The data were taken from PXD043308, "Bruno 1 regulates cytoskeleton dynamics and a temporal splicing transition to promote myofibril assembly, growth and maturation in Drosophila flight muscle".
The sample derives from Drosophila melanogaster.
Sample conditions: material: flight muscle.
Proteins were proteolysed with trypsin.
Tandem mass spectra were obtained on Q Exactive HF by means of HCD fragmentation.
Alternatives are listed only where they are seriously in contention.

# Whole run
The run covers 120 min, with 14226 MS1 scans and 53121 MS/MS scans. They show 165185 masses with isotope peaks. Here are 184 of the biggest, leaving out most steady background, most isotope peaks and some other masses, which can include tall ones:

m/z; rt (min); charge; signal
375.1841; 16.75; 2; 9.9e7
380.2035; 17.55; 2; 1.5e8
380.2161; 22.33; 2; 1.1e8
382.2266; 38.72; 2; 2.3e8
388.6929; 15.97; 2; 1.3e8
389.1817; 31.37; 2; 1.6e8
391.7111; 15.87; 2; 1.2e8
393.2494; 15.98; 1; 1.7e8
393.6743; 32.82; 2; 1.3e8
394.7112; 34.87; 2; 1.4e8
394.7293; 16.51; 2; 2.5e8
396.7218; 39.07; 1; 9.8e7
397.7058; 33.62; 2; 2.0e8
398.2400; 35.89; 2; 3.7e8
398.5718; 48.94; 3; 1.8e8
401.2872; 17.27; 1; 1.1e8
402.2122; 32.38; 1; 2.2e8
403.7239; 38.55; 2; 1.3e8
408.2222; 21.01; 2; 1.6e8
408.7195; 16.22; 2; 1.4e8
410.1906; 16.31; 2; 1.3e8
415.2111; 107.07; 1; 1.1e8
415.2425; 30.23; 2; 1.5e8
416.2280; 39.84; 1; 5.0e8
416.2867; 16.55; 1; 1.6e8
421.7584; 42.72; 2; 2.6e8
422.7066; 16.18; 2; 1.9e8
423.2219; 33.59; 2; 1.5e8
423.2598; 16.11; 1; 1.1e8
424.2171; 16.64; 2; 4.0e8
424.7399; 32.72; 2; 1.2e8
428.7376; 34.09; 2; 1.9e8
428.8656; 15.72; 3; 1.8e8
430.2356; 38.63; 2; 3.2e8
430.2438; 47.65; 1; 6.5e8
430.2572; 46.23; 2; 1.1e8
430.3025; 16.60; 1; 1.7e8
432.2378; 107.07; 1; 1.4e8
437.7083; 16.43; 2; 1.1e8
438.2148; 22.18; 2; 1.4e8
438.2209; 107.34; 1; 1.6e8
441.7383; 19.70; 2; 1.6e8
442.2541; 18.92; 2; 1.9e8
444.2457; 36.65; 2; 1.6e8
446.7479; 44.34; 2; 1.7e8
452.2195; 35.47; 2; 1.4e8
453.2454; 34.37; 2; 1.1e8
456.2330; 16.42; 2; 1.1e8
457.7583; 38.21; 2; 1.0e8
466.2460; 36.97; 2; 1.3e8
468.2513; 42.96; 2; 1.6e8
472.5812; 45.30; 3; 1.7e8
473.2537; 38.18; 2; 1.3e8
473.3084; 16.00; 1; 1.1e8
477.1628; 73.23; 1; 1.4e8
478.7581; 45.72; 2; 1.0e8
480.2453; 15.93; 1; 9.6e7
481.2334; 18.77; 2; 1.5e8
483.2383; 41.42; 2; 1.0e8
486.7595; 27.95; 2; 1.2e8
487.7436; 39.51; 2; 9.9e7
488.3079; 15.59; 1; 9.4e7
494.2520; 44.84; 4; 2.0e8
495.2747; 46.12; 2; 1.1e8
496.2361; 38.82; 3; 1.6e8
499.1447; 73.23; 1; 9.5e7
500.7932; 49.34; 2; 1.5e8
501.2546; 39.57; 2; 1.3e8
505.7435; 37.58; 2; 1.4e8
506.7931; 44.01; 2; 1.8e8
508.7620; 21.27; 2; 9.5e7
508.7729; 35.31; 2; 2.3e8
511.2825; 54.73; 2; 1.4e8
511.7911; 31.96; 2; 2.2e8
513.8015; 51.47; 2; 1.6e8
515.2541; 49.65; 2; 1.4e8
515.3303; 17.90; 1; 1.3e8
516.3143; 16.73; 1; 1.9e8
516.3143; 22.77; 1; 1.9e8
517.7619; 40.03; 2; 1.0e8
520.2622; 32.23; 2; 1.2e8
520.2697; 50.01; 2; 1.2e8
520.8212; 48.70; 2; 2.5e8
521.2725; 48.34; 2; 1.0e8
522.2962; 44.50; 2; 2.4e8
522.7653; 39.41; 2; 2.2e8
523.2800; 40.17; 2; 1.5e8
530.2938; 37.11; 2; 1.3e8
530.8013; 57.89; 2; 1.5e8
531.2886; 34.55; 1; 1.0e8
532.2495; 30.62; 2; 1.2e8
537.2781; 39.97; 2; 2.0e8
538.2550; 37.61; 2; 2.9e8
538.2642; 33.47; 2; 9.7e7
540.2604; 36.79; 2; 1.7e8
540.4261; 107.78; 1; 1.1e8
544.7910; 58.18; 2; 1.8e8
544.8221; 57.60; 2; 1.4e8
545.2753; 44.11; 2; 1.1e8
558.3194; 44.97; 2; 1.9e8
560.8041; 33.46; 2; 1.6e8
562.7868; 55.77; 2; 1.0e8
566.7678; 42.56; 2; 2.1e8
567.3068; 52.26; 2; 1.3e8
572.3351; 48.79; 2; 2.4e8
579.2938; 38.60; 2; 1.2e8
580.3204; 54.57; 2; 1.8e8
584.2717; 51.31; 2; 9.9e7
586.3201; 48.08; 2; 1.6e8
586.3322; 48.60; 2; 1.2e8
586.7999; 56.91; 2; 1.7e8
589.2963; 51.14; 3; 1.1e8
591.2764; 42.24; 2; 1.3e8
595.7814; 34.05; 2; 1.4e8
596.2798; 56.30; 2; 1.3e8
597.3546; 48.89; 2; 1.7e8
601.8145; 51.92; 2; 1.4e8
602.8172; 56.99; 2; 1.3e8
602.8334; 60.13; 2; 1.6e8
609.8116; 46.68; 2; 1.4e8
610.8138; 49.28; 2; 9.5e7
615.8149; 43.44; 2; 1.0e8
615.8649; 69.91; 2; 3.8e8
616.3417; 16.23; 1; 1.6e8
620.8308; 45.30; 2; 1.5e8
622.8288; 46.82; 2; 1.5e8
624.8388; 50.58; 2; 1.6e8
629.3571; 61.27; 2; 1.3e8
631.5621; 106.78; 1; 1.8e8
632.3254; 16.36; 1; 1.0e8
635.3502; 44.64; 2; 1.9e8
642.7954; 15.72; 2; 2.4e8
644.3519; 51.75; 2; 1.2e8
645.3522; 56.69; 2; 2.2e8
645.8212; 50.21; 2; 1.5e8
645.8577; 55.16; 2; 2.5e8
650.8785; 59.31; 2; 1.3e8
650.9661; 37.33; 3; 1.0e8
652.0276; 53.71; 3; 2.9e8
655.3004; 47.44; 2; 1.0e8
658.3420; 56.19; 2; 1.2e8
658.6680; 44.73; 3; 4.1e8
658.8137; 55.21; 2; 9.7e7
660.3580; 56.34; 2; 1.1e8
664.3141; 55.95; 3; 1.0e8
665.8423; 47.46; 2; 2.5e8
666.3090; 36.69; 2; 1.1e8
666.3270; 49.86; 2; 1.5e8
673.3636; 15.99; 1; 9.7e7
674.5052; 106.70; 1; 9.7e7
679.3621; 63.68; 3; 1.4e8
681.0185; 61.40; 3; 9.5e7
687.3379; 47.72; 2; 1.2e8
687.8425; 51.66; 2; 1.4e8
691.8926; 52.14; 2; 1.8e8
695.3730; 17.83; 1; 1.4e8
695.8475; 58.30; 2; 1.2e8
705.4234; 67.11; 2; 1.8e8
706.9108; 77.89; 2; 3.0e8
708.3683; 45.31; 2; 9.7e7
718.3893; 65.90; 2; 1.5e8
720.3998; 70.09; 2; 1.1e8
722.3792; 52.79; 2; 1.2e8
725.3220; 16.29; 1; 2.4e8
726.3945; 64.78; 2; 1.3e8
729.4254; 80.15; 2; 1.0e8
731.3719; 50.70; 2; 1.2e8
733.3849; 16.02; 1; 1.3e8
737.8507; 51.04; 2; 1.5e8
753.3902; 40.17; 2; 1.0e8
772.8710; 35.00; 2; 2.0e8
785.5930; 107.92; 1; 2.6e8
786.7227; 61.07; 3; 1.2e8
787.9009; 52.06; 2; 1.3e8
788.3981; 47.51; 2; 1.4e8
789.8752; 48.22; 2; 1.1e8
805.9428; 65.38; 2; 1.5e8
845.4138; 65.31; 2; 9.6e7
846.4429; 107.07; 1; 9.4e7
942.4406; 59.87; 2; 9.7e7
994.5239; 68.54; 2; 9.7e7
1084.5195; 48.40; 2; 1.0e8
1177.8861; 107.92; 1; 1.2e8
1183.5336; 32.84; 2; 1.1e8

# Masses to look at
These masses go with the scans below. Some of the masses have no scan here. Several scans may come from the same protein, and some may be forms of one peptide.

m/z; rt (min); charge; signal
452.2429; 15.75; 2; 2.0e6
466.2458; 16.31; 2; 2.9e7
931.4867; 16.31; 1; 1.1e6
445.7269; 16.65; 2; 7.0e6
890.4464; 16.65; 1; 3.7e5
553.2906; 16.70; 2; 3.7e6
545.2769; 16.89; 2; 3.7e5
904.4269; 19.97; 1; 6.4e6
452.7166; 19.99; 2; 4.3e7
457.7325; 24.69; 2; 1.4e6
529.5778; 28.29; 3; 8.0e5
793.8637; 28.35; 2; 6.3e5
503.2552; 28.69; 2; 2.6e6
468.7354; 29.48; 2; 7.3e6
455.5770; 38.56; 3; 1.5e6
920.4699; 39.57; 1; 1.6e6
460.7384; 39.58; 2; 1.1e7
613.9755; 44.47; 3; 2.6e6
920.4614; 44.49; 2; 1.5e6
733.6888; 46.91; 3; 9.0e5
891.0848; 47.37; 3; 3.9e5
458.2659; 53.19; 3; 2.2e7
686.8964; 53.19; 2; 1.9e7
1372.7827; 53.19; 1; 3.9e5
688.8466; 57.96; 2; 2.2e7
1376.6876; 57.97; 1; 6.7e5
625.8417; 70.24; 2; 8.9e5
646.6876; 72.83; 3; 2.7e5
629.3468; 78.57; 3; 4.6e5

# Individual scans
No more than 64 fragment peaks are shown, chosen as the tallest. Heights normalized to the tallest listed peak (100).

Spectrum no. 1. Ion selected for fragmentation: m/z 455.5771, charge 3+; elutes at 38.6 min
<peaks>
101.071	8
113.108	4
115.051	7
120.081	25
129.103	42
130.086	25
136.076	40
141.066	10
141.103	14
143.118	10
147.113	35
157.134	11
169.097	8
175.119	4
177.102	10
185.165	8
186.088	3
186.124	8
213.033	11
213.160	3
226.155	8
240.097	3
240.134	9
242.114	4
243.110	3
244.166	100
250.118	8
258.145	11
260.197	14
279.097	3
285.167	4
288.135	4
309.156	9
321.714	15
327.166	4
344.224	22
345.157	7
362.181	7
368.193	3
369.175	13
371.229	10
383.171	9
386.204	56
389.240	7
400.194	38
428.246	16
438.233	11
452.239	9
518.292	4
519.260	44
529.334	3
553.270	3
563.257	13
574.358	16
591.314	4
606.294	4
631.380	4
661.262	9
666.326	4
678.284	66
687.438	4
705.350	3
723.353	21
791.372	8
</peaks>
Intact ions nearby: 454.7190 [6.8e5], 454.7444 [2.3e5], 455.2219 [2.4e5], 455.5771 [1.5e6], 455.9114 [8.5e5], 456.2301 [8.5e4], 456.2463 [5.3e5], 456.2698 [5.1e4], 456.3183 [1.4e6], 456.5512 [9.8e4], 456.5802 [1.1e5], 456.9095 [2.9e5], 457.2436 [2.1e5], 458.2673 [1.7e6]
What each peak is:
101.071: imm. Q
129.103: y1-H2O
130.086: y1-NH3
136.076: imm. Y
147.113: y1
260.197: y2
285.167: b2
344.224: y5^2
371.229: y3-H2O
383.171: b3-NH3
389.240: y3
400.194: b3
553.270: b8^2
563.257: b4
574.358: y4
661.262: b5-NH3
678.284: b5
687.438: y5
791.372: b6
Top candidate: RQDYDLK(cam)ELK
Est. probability: 0.75

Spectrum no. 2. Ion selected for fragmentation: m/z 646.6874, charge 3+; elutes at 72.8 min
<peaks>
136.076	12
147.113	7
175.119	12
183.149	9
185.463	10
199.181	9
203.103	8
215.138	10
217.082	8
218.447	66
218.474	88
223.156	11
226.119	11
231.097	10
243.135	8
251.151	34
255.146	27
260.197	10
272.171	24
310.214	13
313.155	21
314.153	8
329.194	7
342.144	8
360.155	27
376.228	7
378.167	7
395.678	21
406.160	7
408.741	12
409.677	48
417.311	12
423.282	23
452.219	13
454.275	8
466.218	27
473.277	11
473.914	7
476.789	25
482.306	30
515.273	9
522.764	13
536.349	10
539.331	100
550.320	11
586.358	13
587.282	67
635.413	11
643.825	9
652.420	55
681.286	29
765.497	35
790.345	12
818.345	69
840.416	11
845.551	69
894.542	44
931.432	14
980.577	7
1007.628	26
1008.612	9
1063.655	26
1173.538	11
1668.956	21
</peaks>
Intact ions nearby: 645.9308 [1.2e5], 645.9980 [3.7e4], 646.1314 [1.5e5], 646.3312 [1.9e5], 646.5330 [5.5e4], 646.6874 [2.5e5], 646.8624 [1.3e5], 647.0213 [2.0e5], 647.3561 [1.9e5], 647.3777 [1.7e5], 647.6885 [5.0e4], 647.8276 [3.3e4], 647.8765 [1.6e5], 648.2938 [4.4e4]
What each peak is:
175.119: y1
215.138: int(IE-CO)
217.082: a2
223.156: int(HL-CO)
243.135: int(IE)
251.151: int(HL)
255.146: y2-NH3
272.171: y2
409.677: b7^2
466.218: b8^2
482.306: y4
522.764: b9^2
539.331: y5
587.282: b10^2
643.825: b11^2
652.420: y6
681.286: b6
765.497: y7
790.345: a7
818.345: b7
894.542: y8
931.432: b8
1007.628: y9
1173.538: b10
Top candidate: DEDHLAHIIELLGPIPR
Est. probability: 0.99
Probable second peptide in the scan: ETFAPIVYILK, charge 2, m/z 647.38; its peaks: y1 147.113, b2 231.097, y2 260.197, b3 378.167, y4 536.349, y5 635.413, y7 845.551, y9 1063.655

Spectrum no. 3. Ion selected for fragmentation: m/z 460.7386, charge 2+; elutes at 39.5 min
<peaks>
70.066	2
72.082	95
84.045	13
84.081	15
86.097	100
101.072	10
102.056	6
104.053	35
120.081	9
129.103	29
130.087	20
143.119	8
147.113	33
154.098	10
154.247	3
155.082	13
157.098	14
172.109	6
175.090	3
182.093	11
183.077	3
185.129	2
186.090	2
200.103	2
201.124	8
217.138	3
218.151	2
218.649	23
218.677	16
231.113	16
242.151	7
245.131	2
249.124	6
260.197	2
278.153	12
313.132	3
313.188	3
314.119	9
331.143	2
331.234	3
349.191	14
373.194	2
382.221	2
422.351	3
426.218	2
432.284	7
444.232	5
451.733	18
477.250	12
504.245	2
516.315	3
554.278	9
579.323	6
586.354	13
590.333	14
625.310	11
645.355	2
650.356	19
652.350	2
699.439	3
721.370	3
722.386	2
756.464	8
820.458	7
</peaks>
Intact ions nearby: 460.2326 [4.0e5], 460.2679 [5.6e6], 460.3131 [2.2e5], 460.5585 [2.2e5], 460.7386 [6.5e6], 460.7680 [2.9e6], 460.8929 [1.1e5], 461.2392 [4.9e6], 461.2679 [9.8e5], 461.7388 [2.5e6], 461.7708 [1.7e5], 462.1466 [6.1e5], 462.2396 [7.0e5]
What each peak is:
84.045: imm. Q-NH3
84.081: imm. K-NH3
86.097: imm. L/I
101.072: a1
104.053: imm. M
129.103: y1-H2O
130.087: y1-NH3
147.113: y1
172.109: a2
182.093: b2-H2O
183.077: b2-NH3
200.103: b2
217.138: int(ML-CO)
242.151: int(LQ)
245.131: int(ML)
278.153: y2
313.132: b3-H2O
313.188: int(LQA)
314.119: b3-NH3
331.143: b3
349.191: y3
426.218: b4-H2O
444.232: b4
451.733: p-H2O^2
477.250: y4
554.278: b5-H2O
590.333: y5
625.310: b6-H2O
721.370: y6
Top candidate: QAMLQAMK
Est. probability: 0.99
Probable second peptide in the scan: VGIAM(ox)TAIK, charge 2, m/z 460.27; its peaks: b2 157.098, y2 260.197, y3 331.234, y4 432.284, y6 650.356, y8 820.458

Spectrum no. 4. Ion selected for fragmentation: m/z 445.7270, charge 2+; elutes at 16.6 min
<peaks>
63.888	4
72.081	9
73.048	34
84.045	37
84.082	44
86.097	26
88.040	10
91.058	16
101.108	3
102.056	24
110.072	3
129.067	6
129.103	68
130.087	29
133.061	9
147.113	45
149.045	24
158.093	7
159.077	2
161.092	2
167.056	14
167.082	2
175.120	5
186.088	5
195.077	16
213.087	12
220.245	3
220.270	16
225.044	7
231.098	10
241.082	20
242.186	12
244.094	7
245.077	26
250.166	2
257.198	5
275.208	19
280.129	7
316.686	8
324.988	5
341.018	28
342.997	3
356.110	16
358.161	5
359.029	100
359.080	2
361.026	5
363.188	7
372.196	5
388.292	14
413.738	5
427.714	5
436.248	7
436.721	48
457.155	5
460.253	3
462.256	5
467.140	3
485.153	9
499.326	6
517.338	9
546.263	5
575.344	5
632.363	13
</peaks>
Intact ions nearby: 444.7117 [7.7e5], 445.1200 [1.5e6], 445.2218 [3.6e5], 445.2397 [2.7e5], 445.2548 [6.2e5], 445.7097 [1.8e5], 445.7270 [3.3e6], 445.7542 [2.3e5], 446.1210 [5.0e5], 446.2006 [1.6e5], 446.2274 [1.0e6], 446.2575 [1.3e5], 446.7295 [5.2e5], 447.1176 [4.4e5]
What each peak is:
84.045: imm. E-H2O
84.082: imm. K-NH3
86.097: imm. L/I
88.040: imm. D
101.108: imm. K
102.056: a1
129.103: y1-H2O
130.087: y1-NH3
147.113: y1
231.098: a2
241.082: b2-H2O
250.166: y4-H2O^2
257.198: y2-H2O
275.208: y2
316.686: y5^2
356.110: b3-H2O
358.161: int(DEL)
388.292: y3
436.721: p-H2O^2
485.153: b4-H2O
499.326: y4-H2O
517.338: y4
632.363: y5
Top candidate: EEDELKK
Est. probability: 0.98

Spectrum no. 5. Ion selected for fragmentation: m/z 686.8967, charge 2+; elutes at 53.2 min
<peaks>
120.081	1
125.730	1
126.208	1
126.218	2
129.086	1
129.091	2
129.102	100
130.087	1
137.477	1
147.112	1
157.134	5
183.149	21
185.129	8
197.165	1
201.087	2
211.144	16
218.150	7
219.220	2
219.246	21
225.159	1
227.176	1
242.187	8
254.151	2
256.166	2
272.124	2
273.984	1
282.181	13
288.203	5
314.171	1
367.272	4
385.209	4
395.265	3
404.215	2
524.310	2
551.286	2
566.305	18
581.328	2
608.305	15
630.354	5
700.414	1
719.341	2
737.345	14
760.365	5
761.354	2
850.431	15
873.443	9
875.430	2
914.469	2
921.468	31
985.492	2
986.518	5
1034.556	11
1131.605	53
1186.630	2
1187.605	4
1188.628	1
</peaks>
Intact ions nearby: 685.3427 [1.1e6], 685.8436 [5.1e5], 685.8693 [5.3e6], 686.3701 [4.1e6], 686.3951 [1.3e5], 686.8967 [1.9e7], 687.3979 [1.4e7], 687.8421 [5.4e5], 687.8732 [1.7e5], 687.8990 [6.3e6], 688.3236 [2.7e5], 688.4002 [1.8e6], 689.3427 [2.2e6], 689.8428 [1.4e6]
What each peak is:
120.081: imm. F
129.102: y1-H2O
130.087: y1-NH3
147.112: y1
157.134: int(LA-CO)
183.149: int(PL-CO)
185.129: int(LA)
201.087: int(EA)
211.144: int(PL)
218.150: y2
225.159: b2-NH3
242.187: b2
282.181: int(PLA)
314.171: int(AIE)
395.265: int(PLAI)
404.215: y4
524.310: int(PLAIE)
551.286: y5
566.305: y11^2
581.328: int(PLAIEG)
608.305: y6
630.354: y12^2
719.341: y7-H2O
737.345: y7
850.431: y8
921.468: y9
1034.556: y10
1131.605: y11
Top candidate: IKPLAIEGFGEAK
Est. probability: 0.99

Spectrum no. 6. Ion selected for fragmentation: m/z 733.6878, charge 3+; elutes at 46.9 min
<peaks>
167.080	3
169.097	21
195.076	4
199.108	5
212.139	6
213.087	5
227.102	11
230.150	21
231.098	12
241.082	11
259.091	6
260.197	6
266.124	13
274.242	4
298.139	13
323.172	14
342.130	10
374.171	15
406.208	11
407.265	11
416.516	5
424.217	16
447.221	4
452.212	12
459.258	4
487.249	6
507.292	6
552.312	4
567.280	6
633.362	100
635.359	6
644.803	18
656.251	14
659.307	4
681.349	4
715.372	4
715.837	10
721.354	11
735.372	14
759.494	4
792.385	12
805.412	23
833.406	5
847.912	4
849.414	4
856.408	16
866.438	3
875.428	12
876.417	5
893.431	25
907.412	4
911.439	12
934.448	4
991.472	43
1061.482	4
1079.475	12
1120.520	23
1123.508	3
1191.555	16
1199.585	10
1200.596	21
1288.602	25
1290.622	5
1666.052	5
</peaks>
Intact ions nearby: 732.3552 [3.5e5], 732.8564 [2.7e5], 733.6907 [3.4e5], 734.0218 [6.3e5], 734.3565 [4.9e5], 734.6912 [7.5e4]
What each peak is:
169.097: int(PA)
199.108: int(TP)
212.139: int(TK-H2O)
213.087: int(DP)
227.102: int(PE)
230.150: int(TK)
231.098: a2
241.082: b2-H2O
259.091: b2
260.197: y2
298.139: int(PAE)
323.172: int(PPQ)
342.130: b3-H2O
374.171: int(PEF)
407.265: y3
424.217: int(PPQT)
447.221: b8-H2O^2
567.280: b5-H2O
633.362: y5
644.803: y12^2
792.385: b7-H2O
805.412: y7
847.912: y16-NH3^2
856.408: y16^2
893.431: b8-H2O
911.439: b8
934.448: y8
991.472: y9
1120.520: y10
1191.555: y11
1288.602: y12
Top candidate: EETKPPQTPAEGEGDPEFIK
Est. probability: 0.99

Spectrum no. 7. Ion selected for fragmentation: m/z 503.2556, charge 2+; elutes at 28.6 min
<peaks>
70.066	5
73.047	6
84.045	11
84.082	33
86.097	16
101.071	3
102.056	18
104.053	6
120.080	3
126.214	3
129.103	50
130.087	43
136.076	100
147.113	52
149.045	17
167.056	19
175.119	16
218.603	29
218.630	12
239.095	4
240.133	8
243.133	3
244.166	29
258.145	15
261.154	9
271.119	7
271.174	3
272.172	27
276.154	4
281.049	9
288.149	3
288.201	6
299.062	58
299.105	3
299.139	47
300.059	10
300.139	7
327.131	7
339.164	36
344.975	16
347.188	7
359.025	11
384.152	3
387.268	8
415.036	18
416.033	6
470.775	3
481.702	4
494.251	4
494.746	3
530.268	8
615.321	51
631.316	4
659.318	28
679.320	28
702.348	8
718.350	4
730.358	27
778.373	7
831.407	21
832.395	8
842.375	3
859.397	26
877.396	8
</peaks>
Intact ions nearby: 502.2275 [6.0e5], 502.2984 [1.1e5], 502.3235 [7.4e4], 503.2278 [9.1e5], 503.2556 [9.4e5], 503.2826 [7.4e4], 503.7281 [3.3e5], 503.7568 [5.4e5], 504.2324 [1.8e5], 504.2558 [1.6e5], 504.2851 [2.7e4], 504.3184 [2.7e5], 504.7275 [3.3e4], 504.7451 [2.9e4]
What each peak is:
84.045: imm. E-H2O
84.082: imm. K-NH3
86.097: imm. L/I
102.056: imm. E
104.053: imm. M
129.103: y1-H2O
130.087: y1-NH3
147.113: y1
258.145: y2-H2O
271.119: b2-NH3
276.154: y2
288.149: b2
347.188: y3
494.251: p-H2O^2
494.746: p-NH3^2
530.268: b4
659.318: b5
718.350: y6
730.358: b6
831.407: a7
842.375: b7-NH3
859.397: b7
Top candidate: MRLEEAEK
Est. probability: 0.99

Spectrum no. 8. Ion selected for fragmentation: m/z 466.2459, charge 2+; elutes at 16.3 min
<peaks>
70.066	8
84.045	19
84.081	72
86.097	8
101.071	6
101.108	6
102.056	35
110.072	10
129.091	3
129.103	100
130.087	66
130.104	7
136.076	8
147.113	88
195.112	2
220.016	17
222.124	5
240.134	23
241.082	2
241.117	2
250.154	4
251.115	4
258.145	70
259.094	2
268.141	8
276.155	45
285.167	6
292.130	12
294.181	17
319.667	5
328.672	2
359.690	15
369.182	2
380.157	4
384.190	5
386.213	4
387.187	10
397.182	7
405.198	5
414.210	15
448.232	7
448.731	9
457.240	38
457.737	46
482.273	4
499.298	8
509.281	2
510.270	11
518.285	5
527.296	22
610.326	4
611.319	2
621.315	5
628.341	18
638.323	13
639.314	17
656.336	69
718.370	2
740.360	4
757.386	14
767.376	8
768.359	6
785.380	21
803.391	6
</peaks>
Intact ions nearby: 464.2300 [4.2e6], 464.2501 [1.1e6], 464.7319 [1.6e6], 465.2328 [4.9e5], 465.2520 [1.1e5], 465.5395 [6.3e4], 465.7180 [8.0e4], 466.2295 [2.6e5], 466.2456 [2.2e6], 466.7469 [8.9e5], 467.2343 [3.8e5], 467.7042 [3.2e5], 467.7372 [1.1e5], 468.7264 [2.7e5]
What each peak is:
84.045: imm. E-H2O
84.081: imm. K-NH3
86.097: imm. L/I
101.071: a1
101.108: imm. K
102.056: imm. E
129.103: y1-H2O
130.087: y1-NH3
147.113: y1
241.082: int(EE-H2O)
258.145: y2-H2O
259.094: int(EE)
268.141: b2-NH3
276.155: y2
285.167: b2
319.667: b5-H2O^2
328.672: b5^2
384.190: b6-H2O^2
386.213: a3
387.187: y3-H2O
397.182: b3-NH3
405.198: y3
414.210: b3
457.240: p-H2O^2
457.737: p-NH3^2
499.298: a4
509.281: b4-H2O
510.270: b4-NH3
518.285: y4
527.296: b4
628.341: a5
638.323: b5-H2O
639.314: b5-NH3
656.336: b5
757.386: a6
767.376: b6-H2O
768.359: b6-NH3
785.380: b6
Top candidate: QREIEEK
Est. probability: 0.99

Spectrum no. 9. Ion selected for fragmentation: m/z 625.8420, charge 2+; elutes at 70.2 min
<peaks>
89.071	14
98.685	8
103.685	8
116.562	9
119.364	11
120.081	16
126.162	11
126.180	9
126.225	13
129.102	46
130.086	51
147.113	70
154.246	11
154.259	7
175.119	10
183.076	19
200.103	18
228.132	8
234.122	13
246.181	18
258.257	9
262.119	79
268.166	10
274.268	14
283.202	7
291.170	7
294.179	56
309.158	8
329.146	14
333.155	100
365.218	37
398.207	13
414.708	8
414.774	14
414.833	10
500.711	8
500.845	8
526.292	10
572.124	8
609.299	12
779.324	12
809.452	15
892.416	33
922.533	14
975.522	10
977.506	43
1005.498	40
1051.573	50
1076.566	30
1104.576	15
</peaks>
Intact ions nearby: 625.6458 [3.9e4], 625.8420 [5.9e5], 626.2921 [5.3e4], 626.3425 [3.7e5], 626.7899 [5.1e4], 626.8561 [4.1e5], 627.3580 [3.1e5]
What each peak is:
129.102: y1-H2O
130.086: y1-NH3
147.113: y1
183.076: b2-NH3
200.103: b2
246.181: y2
329.146: b3
526.292: y8^2
779.324: b6
809.452: y6
892.416: b7
922.533: y7
977.506: a8
1005.498: b8
1051.573: y8
1076.566: a9
1104.576: b9
Top candidate: AQELWELIVK + a sodium ion in place of a proton (+21.982 Da) (site open)
Est. probability: 0.90

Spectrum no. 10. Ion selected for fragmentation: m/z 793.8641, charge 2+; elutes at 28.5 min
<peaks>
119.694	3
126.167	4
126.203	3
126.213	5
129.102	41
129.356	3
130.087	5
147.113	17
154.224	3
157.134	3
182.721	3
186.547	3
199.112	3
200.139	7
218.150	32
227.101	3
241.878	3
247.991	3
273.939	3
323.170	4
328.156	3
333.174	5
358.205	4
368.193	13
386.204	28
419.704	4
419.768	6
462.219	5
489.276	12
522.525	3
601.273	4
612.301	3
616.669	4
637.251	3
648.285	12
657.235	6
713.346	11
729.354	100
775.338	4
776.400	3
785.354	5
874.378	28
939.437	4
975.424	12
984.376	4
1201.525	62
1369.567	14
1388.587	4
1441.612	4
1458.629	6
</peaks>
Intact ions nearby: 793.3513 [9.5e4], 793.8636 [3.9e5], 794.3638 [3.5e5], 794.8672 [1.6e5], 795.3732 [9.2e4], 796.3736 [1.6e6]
What each peak is:
129.102: y1-H2O
130.087: y1-NH3
147.113: y1
200.139: b2
218.150: y2
227.101: int(EP)
333.174: y3
358.205: a4
368.193: b4-H2O
386.204: b4
462.219: y4
601.273: y11^2
612.301: b6
648.285: y6
657.235: int(PEGEED)
713.346: b7
785.354: p-NH3^2
874.378: y8
939.437: b9
975.424: y9
1201.525: y11
1369.567: b13
1441.612: y14-NH3
1458.629: y14
Top candidate: KAGEPETPEGEEDAK
Est. probability: 0.99

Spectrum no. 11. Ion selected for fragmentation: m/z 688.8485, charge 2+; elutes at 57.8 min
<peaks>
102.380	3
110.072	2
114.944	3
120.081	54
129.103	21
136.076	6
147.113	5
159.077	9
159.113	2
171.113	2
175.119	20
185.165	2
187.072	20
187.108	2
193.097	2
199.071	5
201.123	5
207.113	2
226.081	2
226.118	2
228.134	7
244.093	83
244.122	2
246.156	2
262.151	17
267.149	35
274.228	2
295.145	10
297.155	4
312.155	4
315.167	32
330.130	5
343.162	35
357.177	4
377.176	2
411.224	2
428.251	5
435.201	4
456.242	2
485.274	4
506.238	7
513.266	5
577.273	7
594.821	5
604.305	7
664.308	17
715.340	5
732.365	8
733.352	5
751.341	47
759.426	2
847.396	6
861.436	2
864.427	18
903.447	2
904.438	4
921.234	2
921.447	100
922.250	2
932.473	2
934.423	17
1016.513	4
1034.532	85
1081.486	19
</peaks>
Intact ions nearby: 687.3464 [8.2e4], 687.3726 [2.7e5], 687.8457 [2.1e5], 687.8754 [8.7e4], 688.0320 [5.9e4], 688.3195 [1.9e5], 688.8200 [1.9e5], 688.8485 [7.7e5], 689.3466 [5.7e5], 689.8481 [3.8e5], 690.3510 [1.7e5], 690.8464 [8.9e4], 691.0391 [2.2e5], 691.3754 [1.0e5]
What each peak is:
159.077: a2
171.113: int(LG)
175.119: y1
187.072: b2
201.123: int(LS)
226.081: b3-H2O
228.134: int(AGV)
244.093: b3
315.167: a4
343.162: b4
428.251: a5
435.201: y3
456.242: b5
485.274: a6
506.238: y4
513.266: b6
577.273: y5
664.308: y6
751.341: y7
847.396: y8-NH3
864.427: y8
921.447: y9
1016.513: y10-H2O
1034.532: y10
Top candidate: DAGVLGLSSAAMER
Est. probability: 0.99

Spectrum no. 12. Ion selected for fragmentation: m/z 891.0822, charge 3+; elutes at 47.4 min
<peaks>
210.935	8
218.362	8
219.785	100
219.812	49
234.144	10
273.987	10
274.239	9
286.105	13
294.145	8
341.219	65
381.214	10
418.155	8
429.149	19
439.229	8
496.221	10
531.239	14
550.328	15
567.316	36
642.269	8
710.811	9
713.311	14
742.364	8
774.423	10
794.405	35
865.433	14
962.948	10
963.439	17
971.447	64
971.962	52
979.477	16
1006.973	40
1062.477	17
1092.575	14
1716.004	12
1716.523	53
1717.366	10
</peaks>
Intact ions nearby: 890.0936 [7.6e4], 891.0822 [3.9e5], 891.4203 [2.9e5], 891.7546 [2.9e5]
What each peak is:
234.144: y2
286.105: b3-H2O
381.214: y3
418.155: b4
531.239: b5
642.269: b6-NH3
713.311: b7-NH3
794.405: y8
865.433: y9
962.948: y19-NH3^2
971.447: y19^2
979.477: y10
1006.973: y20^2
1062.477: y21-NH3^2
1092.575: y11
Top candidate: SSENLQAPDNANNSHLNAPSSAAFSK
Est. probability: 0.90

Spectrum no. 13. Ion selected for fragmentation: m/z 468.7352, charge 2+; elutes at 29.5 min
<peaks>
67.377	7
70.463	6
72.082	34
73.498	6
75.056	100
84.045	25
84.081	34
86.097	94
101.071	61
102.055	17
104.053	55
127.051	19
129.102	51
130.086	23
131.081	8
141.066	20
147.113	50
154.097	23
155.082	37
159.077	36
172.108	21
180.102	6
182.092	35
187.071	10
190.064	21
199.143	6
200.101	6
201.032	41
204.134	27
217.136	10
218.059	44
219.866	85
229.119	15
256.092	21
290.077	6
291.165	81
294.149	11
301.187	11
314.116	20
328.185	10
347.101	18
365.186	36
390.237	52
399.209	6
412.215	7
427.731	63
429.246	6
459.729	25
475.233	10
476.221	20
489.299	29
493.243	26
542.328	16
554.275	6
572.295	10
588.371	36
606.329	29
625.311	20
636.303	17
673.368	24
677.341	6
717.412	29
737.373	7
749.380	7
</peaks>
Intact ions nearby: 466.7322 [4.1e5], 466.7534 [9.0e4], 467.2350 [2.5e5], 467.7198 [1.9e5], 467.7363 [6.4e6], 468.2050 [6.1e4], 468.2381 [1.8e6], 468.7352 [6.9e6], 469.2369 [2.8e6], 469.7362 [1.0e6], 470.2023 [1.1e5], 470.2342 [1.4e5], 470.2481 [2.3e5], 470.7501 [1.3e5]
Compared with scan 3, the neutral mass is about 15.99 Da heavier. Shared peaks include that scan's b2 and y1. Shifted by that mass: scan 3's y2 to 294.149, y3 to 365.186, y4 to 493.243, y5 to 606.329, y6 to 737.373.
What each peak is:
84.045: imm. Q-NH3
84.081: imm. K-NH3
86.097: imm. L/I
101.071: a1
104.053: imm. M
129.102: y1-H2O
130.086: y1-NH3
147.113: y1
172.108: a2
182.092: b2-H2O
200.101: b2
294.149: y2
301.187: y3-CH4SO
314.116: b3-NH3
365.186: y3
429.246: y4-CH4SO
459.729: p-H2O^2
475.233: y4-H2O
476.221: y4-NH3
493.243: y4
542.328: y5-CH4SO
554.275: b5-H2O
572.295: b5
606.329: y5
625.311: b6-H2O
673.368: y6-CH4SO
737.373: y6
Top candidate: QAMLQAM(ox)K
Est. probability: 0.99
Probable second peptide in the scan: GC(cam)EVVVSGK, charge 2, m/z 467.74; its peaks: y2 204.134, b2 218.059, y3 291.165, b3 347.101, y4 390.237, y6 588.371, y7 717.412

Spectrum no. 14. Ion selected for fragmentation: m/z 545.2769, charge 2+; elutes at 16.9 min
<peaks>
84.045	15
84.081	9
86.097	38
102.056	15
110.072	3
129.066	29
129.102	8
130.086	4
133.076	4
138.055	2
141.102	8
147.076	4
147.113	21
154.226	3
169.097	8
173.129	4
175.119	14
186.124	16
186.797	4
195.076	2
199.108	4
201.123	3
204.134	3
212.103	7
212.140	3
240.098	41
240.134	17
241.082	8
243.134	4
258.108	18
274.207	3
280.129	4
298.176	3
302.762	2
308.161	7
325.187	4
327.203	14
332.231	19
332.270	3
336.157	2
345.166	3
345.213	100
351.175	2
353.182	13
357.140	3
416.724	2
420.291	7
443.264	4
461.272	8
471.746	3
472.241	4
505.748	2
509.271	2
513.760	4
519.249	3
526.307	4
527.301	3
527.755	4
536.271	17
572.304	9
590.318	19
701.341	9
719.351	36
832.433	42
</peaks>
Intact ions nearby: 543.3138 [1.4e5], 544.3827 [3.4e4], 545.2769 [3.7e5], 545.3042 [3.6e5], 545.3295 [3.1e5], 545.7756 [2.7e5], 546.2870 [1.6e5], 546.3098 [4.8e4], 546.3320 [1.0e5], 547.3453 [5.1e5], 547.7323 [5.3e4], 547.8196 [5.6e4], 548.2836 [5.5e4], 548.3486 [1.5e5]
What each peak is:
84.045: imm. E-H2O
84.081: imm. K-NH3
86.097: imm. L/I
102.056: a1
129.102: y1-H2O
130.086: y1-NH3
147.113: y1
240.098: b2-H2O
241.082: b2-NH3
243.134: int(LE)
258.108: b2
332.231: y2
351.175: y5-H2O^2
353.182: b3-H2O
416.724: y6^2
443.264: y3-H2O
461.272: y3
471.746: y7-H2O^2
472.241: y7-NH3^2
536.271: p-H2O^2
572.304: y4-H2O
590.318: y4
701.341: y5-H2O
719.351: y5
832.433: y6
Top candidate: EQLEEEK(cam)K
Est. probability: 0.75

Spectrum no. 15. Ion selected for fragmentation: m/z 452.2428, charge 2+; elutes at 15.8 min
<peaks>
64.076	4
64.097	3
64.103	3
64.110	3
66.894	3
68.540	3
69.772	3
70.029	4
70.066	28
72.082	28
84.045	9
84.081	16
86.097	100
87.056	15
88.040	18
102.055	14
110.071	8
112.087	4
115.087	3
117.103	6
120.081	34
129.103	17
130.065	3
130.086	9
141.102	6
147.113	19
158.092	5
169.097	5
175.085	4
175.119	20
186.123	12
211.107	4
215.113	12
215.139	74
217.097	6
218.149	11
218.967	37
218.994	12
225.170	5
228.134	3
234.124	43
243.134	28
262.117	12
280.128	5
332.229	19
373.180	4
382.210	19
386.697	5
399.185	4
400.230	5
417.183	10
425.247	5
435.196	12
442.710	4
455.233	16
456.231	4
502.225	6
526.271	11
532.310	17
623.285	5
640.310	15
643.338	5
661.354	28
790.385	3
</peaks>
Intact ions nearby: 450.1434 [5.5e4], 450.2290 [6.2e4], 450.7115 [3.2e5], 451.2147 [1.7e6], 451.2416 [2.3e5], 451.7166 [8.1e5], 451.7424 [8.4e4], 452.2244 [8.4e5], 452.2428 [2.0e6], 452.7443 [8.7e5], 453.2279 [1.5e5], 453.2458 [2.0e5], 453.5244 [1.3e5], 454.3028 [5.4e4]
What each peak is:
84.045: imm. E-H2O
84.081: imm. K-NH3
86.097: imm. L/I
102.055: imm. E
129.103: y1-H2O
130.086: y1-NH3
147.113: y1
215.139: a2
243.134: b2
332.229: y2
386.697: y6-H2O^2
532.310: y4
643.338: y5-H2O
661.354: y5
Top candidate: LEEAEK(cam)K
Est. probability: 0.75

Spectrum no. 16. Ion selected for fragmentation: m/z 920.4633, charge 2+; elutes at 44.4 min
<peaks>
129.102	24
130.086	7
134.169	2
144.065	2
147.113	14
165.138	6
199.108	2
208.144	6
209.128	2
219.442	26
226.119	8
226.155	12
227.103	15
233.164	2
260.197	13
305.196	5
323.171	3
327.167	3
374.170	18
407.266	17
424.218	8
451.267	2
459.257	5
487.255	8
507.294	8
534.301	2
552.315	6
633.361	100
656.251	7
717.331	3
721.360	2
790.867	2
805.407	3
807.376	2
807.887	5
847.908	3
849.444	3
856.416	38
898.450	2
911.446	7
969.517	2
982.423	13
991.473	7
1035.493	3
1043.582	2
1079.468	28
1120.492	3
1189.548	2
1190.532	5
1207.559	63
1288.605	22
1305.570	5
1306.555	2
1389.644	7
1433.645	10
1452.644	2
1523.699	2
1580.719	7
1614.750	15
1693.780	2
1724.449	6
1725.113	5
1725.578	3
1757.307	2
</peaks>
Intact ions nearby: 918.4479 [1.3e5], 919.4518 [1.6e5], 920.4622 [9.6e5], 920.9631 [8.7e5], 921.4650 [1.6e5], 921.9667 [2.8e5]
Compared with scan 6, this peptide measures about 359.13 Da lighter. Recurring here: scan 6's y2, y3, y5, y7, y9, y12 and y16^2. Shifted by that mass: scan 6's b8 to 552.315 (b5 here).
What each peak is:
129.102: y1-H2O
130.086: y1-NH3
147.113: y1
199.108: int(TP)
208.144: b2-H2O
209.128: b2-NH3
226.119: int(PQ)
226.155: b2
227.103: int(PE)
260.197: y2
305.196: b3-H2O
323.171: int(PPQ)
327.167: int(PQT)
374.170: int(PEF)
407.266: y3
424.218: int(PPQT)
451.267: b4
487.255: int(PEFI)
534.301: b5-H2O
552.315: b5
633.361: y5
717.331: b14^2
790.867: b15^2
805.407: y7
807.887: y15^2
847.908: y16-NH3^2
849.444: b8
856.416: y16^2
911.446: p-H2O^2
991.473: y9
1189.548: b12-H2O
1190.532: b12-NH3
1207.559: b12
1288.605: y12
1389.644: y13
1433.645: b14
1580.719: b15
1614.750: y15
Top candidate: KPPQTPAEGEGDPEFIK
Est. probability: 0.99

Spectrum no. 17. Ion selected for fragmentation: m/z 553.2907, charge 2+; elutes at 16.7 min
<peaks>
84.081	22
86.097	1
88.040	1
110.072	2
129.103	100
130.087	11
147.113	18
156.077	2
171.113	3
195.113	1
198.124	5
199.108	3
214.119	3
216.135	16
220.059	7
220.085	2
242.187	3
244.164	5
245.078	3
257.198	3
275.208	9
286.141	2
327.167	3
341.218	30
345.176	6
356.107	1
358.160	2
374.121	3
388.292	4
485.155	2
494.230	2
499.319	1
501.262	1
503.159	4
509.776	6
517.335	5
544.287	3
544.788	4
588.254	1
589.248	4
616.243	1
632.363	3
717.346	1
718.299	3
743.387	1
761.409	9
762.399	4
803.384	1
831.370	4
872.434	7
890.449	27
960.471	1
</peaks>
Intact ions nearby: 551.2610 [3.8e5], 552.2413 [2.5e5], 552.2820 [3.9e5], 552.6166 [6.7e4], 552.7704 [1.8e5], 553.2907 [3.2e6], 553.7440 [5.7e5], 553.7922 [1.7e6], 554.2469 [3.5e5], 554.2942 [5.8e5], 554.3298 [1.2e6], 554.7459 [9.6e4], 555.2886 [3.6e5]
Compared with scan 4, this peptide measures about 215.13 Da heavier. The peaks in common include scan 4's y1, y2, y3, y4 and y5.
What each peak is:
84.081: imm. K-NH3
86.097: imm. L/I
88.040: imm. D
129.103: y1-H2O
130.087: y1-NH3
147.113: y1
198.124: b2-H2O
199.108: b2-NH3
216.135: b2
242.187: int(LK)
245.078: int(ED)
257.198: y2-H2O
275.208: y2
327.167: b3-H2O
345.176: b3
356.107: int(EED-H2O)
358.160: int(DEL)
374.121: int(EED)
388.292: y3
501.262: y8-NH3^2
509.776: y8^2
517.335: y4
544.287: p-H2O^2
544.788: p-H2O^2 13C
589.248: b5
632.363: y5
743.387: y6-H2O
761.409: y6
803.384: a7
831.370: b7
872.434: y7-H2O
890.449: y7
Top candidate: SKEEDELKK
Est. probability: 0.99

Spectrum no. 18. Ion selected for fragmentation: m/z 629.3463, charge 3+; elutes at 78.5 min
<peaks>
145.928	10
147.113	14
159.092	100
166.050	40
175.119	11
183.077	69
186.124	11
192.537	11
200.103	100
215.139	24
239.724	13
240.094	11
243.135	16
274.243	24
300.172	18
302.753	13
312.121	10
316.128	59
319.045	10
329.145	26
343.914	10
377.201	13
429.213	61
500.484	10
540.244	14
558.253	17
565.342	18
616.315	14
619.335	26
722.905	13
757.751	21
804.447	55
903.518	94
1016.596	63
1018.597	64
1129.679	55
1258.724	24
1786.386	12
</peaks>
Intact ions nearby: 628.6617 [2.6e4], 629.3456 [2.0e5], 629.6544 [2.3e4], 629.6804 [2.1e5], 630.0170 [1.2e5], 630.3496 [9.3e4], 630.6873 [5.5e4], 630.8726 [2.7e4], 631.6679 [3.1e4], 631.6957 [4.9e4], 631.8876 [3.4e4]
Relative to scan 9, the neutral mass is about 635.35 Da heavier. Shared peaks include that scan's b2, b3 and y1.
What each peak is:
147.113: y1
159.092: imm. W
183.077: b2-NH3
200.103: b2
215.139: int(EL-CO)
243.135: int(EL)
300.172: int(LW)
312.121: b3-NH3
316.128: int(WE)
329.145: b3
377.201: y3
429.213: int(ELW)
558.253: int(ELWE)
565.342: y9^2
619.335: y5
722.905: y11^2
804.447: y6
903.518: y7
1016.596: y8
1129.679: y9
1258.724: y10
Top candidate: AQELWELIVK(cam)LETEK
Est. probability: 0.75

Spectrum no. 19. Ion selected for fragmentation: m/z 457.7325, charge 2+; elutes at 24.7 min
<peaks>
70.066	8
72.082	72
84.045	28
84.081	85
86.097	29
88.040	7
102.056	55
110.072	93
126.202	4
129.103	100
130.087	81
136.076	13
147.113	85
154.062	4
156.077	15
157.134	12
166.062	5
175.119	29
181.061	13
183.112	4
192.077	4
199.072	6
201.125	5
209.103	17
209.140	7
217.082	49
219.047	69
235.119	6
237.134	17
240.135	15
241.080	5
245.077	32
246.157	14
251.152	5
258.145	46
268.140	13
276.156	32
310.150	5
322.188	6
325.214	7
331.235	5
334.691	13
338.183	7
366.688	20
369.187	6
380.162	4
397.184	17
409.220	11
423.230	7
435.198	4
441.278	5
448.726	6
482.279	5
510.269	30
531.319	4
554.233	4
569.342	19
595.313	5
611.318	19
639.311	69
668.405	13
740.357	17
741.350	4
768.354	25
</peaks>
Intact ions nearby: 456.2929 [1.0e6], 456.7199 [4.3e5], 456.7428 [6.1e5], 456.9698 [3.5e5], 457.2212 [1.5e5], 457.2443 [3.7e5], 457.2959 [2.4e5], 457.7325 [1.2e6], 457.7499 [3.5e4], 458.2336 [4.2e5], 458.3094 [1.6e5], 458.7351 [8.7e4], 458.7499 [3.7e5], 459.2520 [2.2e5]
Against scan 8, this peptide measures about 17.03 Da lighter. The peaks in common include scan 8's y1 and y2. Shifted by that mass: scan 8's b2 to 268.140, b3 to 397.184, b4 to 510.269, b5 to 639.311, b6 to 768.354.
What each peak is:
84.045: a1
84.081: imm. K-NH3
86.097: imm. L/I
102.056: imm. E
129.103: y1-H2O
130.087: y1-NH3
147.113: y1
258.145: y2-H2O
268.140: b2
276.156: y2
369.187: a3
397.184: b3
448.726: p-H2O^2
510.269: b4
611.318: a5
639.311: b5
740.357: a6
768.354: b6
Top candidate: (pyro)-QREIEEK
Est. probability: 0.98

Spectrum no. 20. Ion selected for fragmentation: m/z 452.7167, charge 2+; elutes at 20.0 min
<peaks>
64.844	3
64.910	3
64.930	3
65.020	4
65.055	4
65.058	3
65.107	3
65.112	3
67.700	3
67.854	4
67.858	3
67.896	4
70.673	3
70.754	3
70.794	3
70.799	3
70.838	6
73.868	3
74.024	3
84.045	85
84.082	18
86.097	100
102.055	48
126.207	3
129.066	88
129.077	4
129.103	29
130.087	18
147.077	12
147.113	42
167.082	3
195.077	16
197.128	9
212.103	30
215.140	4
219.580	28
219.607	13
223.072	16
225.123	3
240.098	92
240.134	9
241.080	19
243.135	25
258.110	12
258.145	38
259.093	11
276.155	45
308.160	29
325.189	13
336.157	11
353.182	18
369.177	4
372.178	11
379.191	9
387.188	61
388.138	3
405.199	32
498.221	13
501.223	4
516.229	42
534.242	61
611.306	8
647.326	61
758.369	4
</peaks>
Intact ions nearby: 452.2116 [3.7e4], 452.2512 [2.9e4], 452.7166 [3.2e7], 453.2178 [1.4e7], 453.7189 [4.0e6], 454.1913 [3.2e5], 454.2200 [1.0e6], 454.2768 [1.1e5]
What each peak is:
84.045: imm. E-H2O
84.082: imm. K-NH3
86.097: imm. L/I
102.055: a1
129.103: y1-H2O
130.087: y1-NH3
147.113: y1
215.140: int(LE-CO)
225.123: int(LE-H2O)
240.098: b2-H2O
241.080: b2-NH3
243.135: int(LE)
258.110: b2
258.145: y2-H2O
259.093: int(EE)
276.155: y2
353.182: b3-H2O
372.178: int(LEE)
379.191: y6-H2O^2
387.188: y3-H2O
388.138: int(EEE)
405.199: y3
501.223: int(LEEE)
516.229: y4-H2O
534.242: y4
647.326: y5
Top candidate: EQLEEEK
Est. probability: 0.99

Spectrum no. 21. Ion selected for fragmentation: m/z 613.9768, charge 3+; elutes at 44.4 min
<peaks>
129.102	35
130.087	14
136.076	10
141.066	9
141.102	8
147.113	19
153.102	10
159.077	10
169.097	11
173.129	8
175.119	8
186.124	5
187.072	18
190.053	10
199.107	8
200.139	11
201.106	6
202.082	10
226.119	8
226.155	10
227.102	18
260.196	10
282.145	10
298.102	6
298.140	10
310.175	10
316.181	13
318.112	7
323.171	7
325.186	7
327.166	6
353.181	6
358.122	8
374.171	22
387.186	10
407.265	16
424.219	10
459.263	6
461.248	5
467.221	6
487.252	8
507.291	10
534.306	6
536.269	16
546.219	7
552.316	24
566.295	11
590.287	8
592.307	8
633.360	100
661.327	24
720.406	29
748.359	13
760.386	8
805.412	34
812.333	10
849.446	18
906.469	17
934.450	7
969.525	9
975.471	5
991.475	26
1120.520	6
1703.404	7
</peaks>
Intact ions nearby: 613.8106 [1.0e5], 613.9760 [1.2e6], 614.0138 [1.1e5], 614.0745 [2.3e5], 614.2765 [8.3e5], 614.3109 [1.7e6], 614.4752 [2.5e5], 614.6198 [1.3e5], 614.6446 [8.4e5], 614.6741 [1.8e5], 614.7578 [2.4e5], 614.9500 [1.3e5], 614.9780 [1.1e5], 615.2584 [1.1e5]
Same neutral mass as scan 16, at another charge and at about the same time. The peaks in common include that scan's b5, b8, y1, y2, y3, y5, y7 and y9.
What each peak is:
129.102: y1-H2O
130.087: y1-NH3
141.102: int(PA-CO)
147.113: y1
153.102: b3-H2O^2
159.077: int(EG-CO)
169.097: int(PA)
187.072: int(EG)
199.107: int(TP)
226.119: int(PQ)
226.155: b2
227.102: int(PE)
260.196: y2
298.140: int(PAE)
316.181: b6-H2O^2
323.171: int(PPQ)
325.186: b6^2
327.166: int(PQT)
374.171: int(PEF)
407.265: y3
424.219: int(PPQT)
487.252: int(PEFI)
534.306: b5-H2O
552.316: b5
592.307: int(PPQTPA)
633.360: y5
720.406: b7
805.412: y7
849.446: b8
906.469: b9
934.450: y8
991.475: y9
1120.520: y10
Top candidate: KPPQTPAEGEGDPEFIK
Est. probability: 0.99

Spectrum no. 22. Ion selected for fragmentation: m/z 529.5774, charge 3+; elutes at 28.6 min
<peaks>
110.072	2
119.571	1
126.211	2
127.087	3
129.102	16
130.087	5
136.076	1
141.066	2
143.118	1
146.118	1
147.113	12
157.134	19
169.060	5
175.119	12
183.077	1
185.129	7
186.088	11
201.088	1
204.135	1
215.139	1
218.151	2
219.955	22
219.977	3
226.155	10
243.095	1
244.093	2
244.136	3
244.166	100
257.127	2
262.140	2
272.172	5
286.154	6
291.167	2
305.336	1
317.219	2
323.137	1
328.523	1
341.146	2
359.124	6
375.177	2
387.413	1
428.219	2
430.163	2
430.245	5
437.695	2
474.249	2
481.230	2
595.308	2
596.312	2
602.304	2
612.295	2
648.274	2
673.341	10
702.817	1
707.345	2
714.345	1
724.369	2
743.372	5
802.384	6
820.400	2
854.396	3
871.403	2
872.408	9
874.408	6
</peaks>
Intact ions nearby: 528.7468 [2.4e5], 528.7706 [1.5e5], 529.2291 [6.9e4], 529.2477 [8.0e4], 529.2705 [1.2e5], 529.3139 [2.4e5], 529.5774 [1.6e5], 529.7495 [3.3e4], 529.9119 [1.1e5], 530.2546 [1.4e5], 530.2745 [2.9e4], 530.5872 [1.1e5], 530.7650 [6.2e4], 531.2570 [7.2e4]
The same neutral mass as scan 10, at another charge and at about the same time. The peaks in common include scan 10's b6, y1, y2 and y6.
What each peak is:
129.102: y1-H2O
130.087: y1-NH3
147.113: y1
218.151: y2
437.695: y8^2
612.295: b6
648.274: y6
Top candidate: KAGEPETPEGEEDAK
Est. probability: 0.90

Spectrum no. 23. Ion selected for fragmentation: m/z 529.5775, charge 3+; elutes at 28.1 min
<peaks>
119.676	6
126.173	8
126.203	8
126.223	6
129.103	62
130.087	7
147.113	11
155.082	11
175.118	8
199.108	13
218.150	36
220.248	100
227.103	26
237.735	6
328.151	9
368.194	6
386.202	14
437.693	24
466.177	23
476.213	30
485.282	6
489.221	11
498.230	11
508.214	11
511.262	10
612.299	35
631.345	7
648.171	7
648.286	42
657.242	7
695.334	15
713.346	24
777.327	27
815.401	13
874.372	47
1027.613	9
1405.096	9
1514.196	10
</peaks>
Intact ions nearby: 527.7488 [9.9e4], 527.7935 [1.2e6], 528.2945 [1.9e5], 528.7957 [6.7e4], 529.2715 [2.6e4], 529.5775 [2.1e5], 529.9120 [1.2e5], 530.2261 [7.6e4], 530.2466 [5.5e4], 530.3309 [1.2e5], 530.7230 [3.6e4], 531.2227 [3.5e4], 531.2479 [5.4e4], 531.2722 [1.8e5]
The same precursor as scan 22 and at about the same time. Shared peaks include that scan's b6, y1, y2, y6 and y8^2.
What each peak is:
129.103: y1-H2O
130.087: y1-NH3
147.113: y1
199.108: int(TP)
218.150: y2
227.103: int(EP)
328.151: int(PET)
368.194: b4-H2O
386.202: b4
437.693: y8^2
612.299: b6
648.286: y6
695.334: b7-H2O
713.346: b7
777.327: y7
874.372: y8
Top candidate: KAGEPETPEGEEDAK
Est. probability: 0.99

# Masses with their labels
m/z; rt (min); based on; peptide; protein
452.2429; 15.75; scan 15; LEEAEK(cam)K (uncertain); up (or a close relative), if the peptide is right
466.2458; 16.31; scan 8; QREIEEK; up
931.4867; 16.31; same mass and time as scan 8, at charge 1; QREIEEK; up
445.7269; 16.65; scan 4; EEDELKK; up
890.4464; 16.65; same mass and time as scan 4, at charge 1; EEDELKK; up
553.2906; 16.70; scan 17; SKEEDELKK; up
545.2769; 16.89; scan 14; EQLEEEK(cam)K (uncertain); up, if the peptide is right
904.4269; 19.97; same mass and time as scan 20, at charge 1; EQLEEEK; up
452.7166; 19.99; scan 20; EQLEEEK; up
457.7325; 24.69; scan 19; (pyro)-QREIEEK; up
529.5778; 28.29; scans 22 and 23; KAGEPETPEGEEDAK; up
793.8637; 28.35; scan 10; KAGEPETPEGEEDAK; up
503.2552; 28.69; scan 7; MRLEEAEK; up
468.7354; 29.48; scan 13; QAMLQAM(ox)K; up
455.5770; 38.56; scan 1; RQDYDLK(cam)ELK (uncertain); up, if the peptide is right
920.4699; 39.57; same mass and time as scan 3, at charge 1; QAMLQAMK; up
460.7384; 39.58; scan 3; QAMLQAMK; up
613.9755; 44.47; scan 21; KPPQTPAEGEGDPEFIK; up
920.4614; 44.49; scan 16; KPPQTPAEGEGDPEFIK; up
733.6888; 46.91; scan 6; EETKPPQTPAEGEGDPEFIK; up
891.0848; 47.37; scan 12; SSENLQAPDNANNSHLNAPSSAAFSK; SRPK
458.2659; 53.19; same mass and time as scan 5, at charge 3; IKPLAIEGFGEAK; up
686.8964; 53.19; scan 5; IKPLAIEGFGEAK; up
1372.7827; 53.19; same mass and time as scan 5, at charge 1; IKPLAIEGFGEAK; up
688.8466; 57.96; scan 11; DAGVLGLSSAAMER; up
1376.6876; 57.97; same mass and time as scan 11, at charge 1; DAGVLGLSSAAMER; up
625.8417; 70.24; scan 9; AQELWELIVK with a sodium ion in place of a proton (+21.982 Da); the site is not settled; up
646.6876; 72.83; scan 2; DEDHLAHIIELLGPIPR; SRPK
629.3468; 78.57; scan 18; AQELWELIVK(cam)LETEK (uncertain); up, if the peptide is right

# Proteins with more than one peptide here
- Scans 2 and 12: 2 peptides of non-specific serine/threonine protein kinase (SRPK, A0A6M3Q7C8). These scans cover residues 58-83 and 672-688 of its 1009 residues.
- Scans 3, 4, 5, 6, 7, 8, 9, 10, 11, 13, 16, 17, 19, 20, 21, 22 and 23: 12 peptides of Troponin T, skeletal muscle (up, P19351). These scans cover residues 21-40, 65-73, 112-118, 120-127, 130-137, 152-165, 170-176, 184-196, 201-210 and 326-340 of its 397 residues. Scans 1, 14, 15 and 18 may belong here too.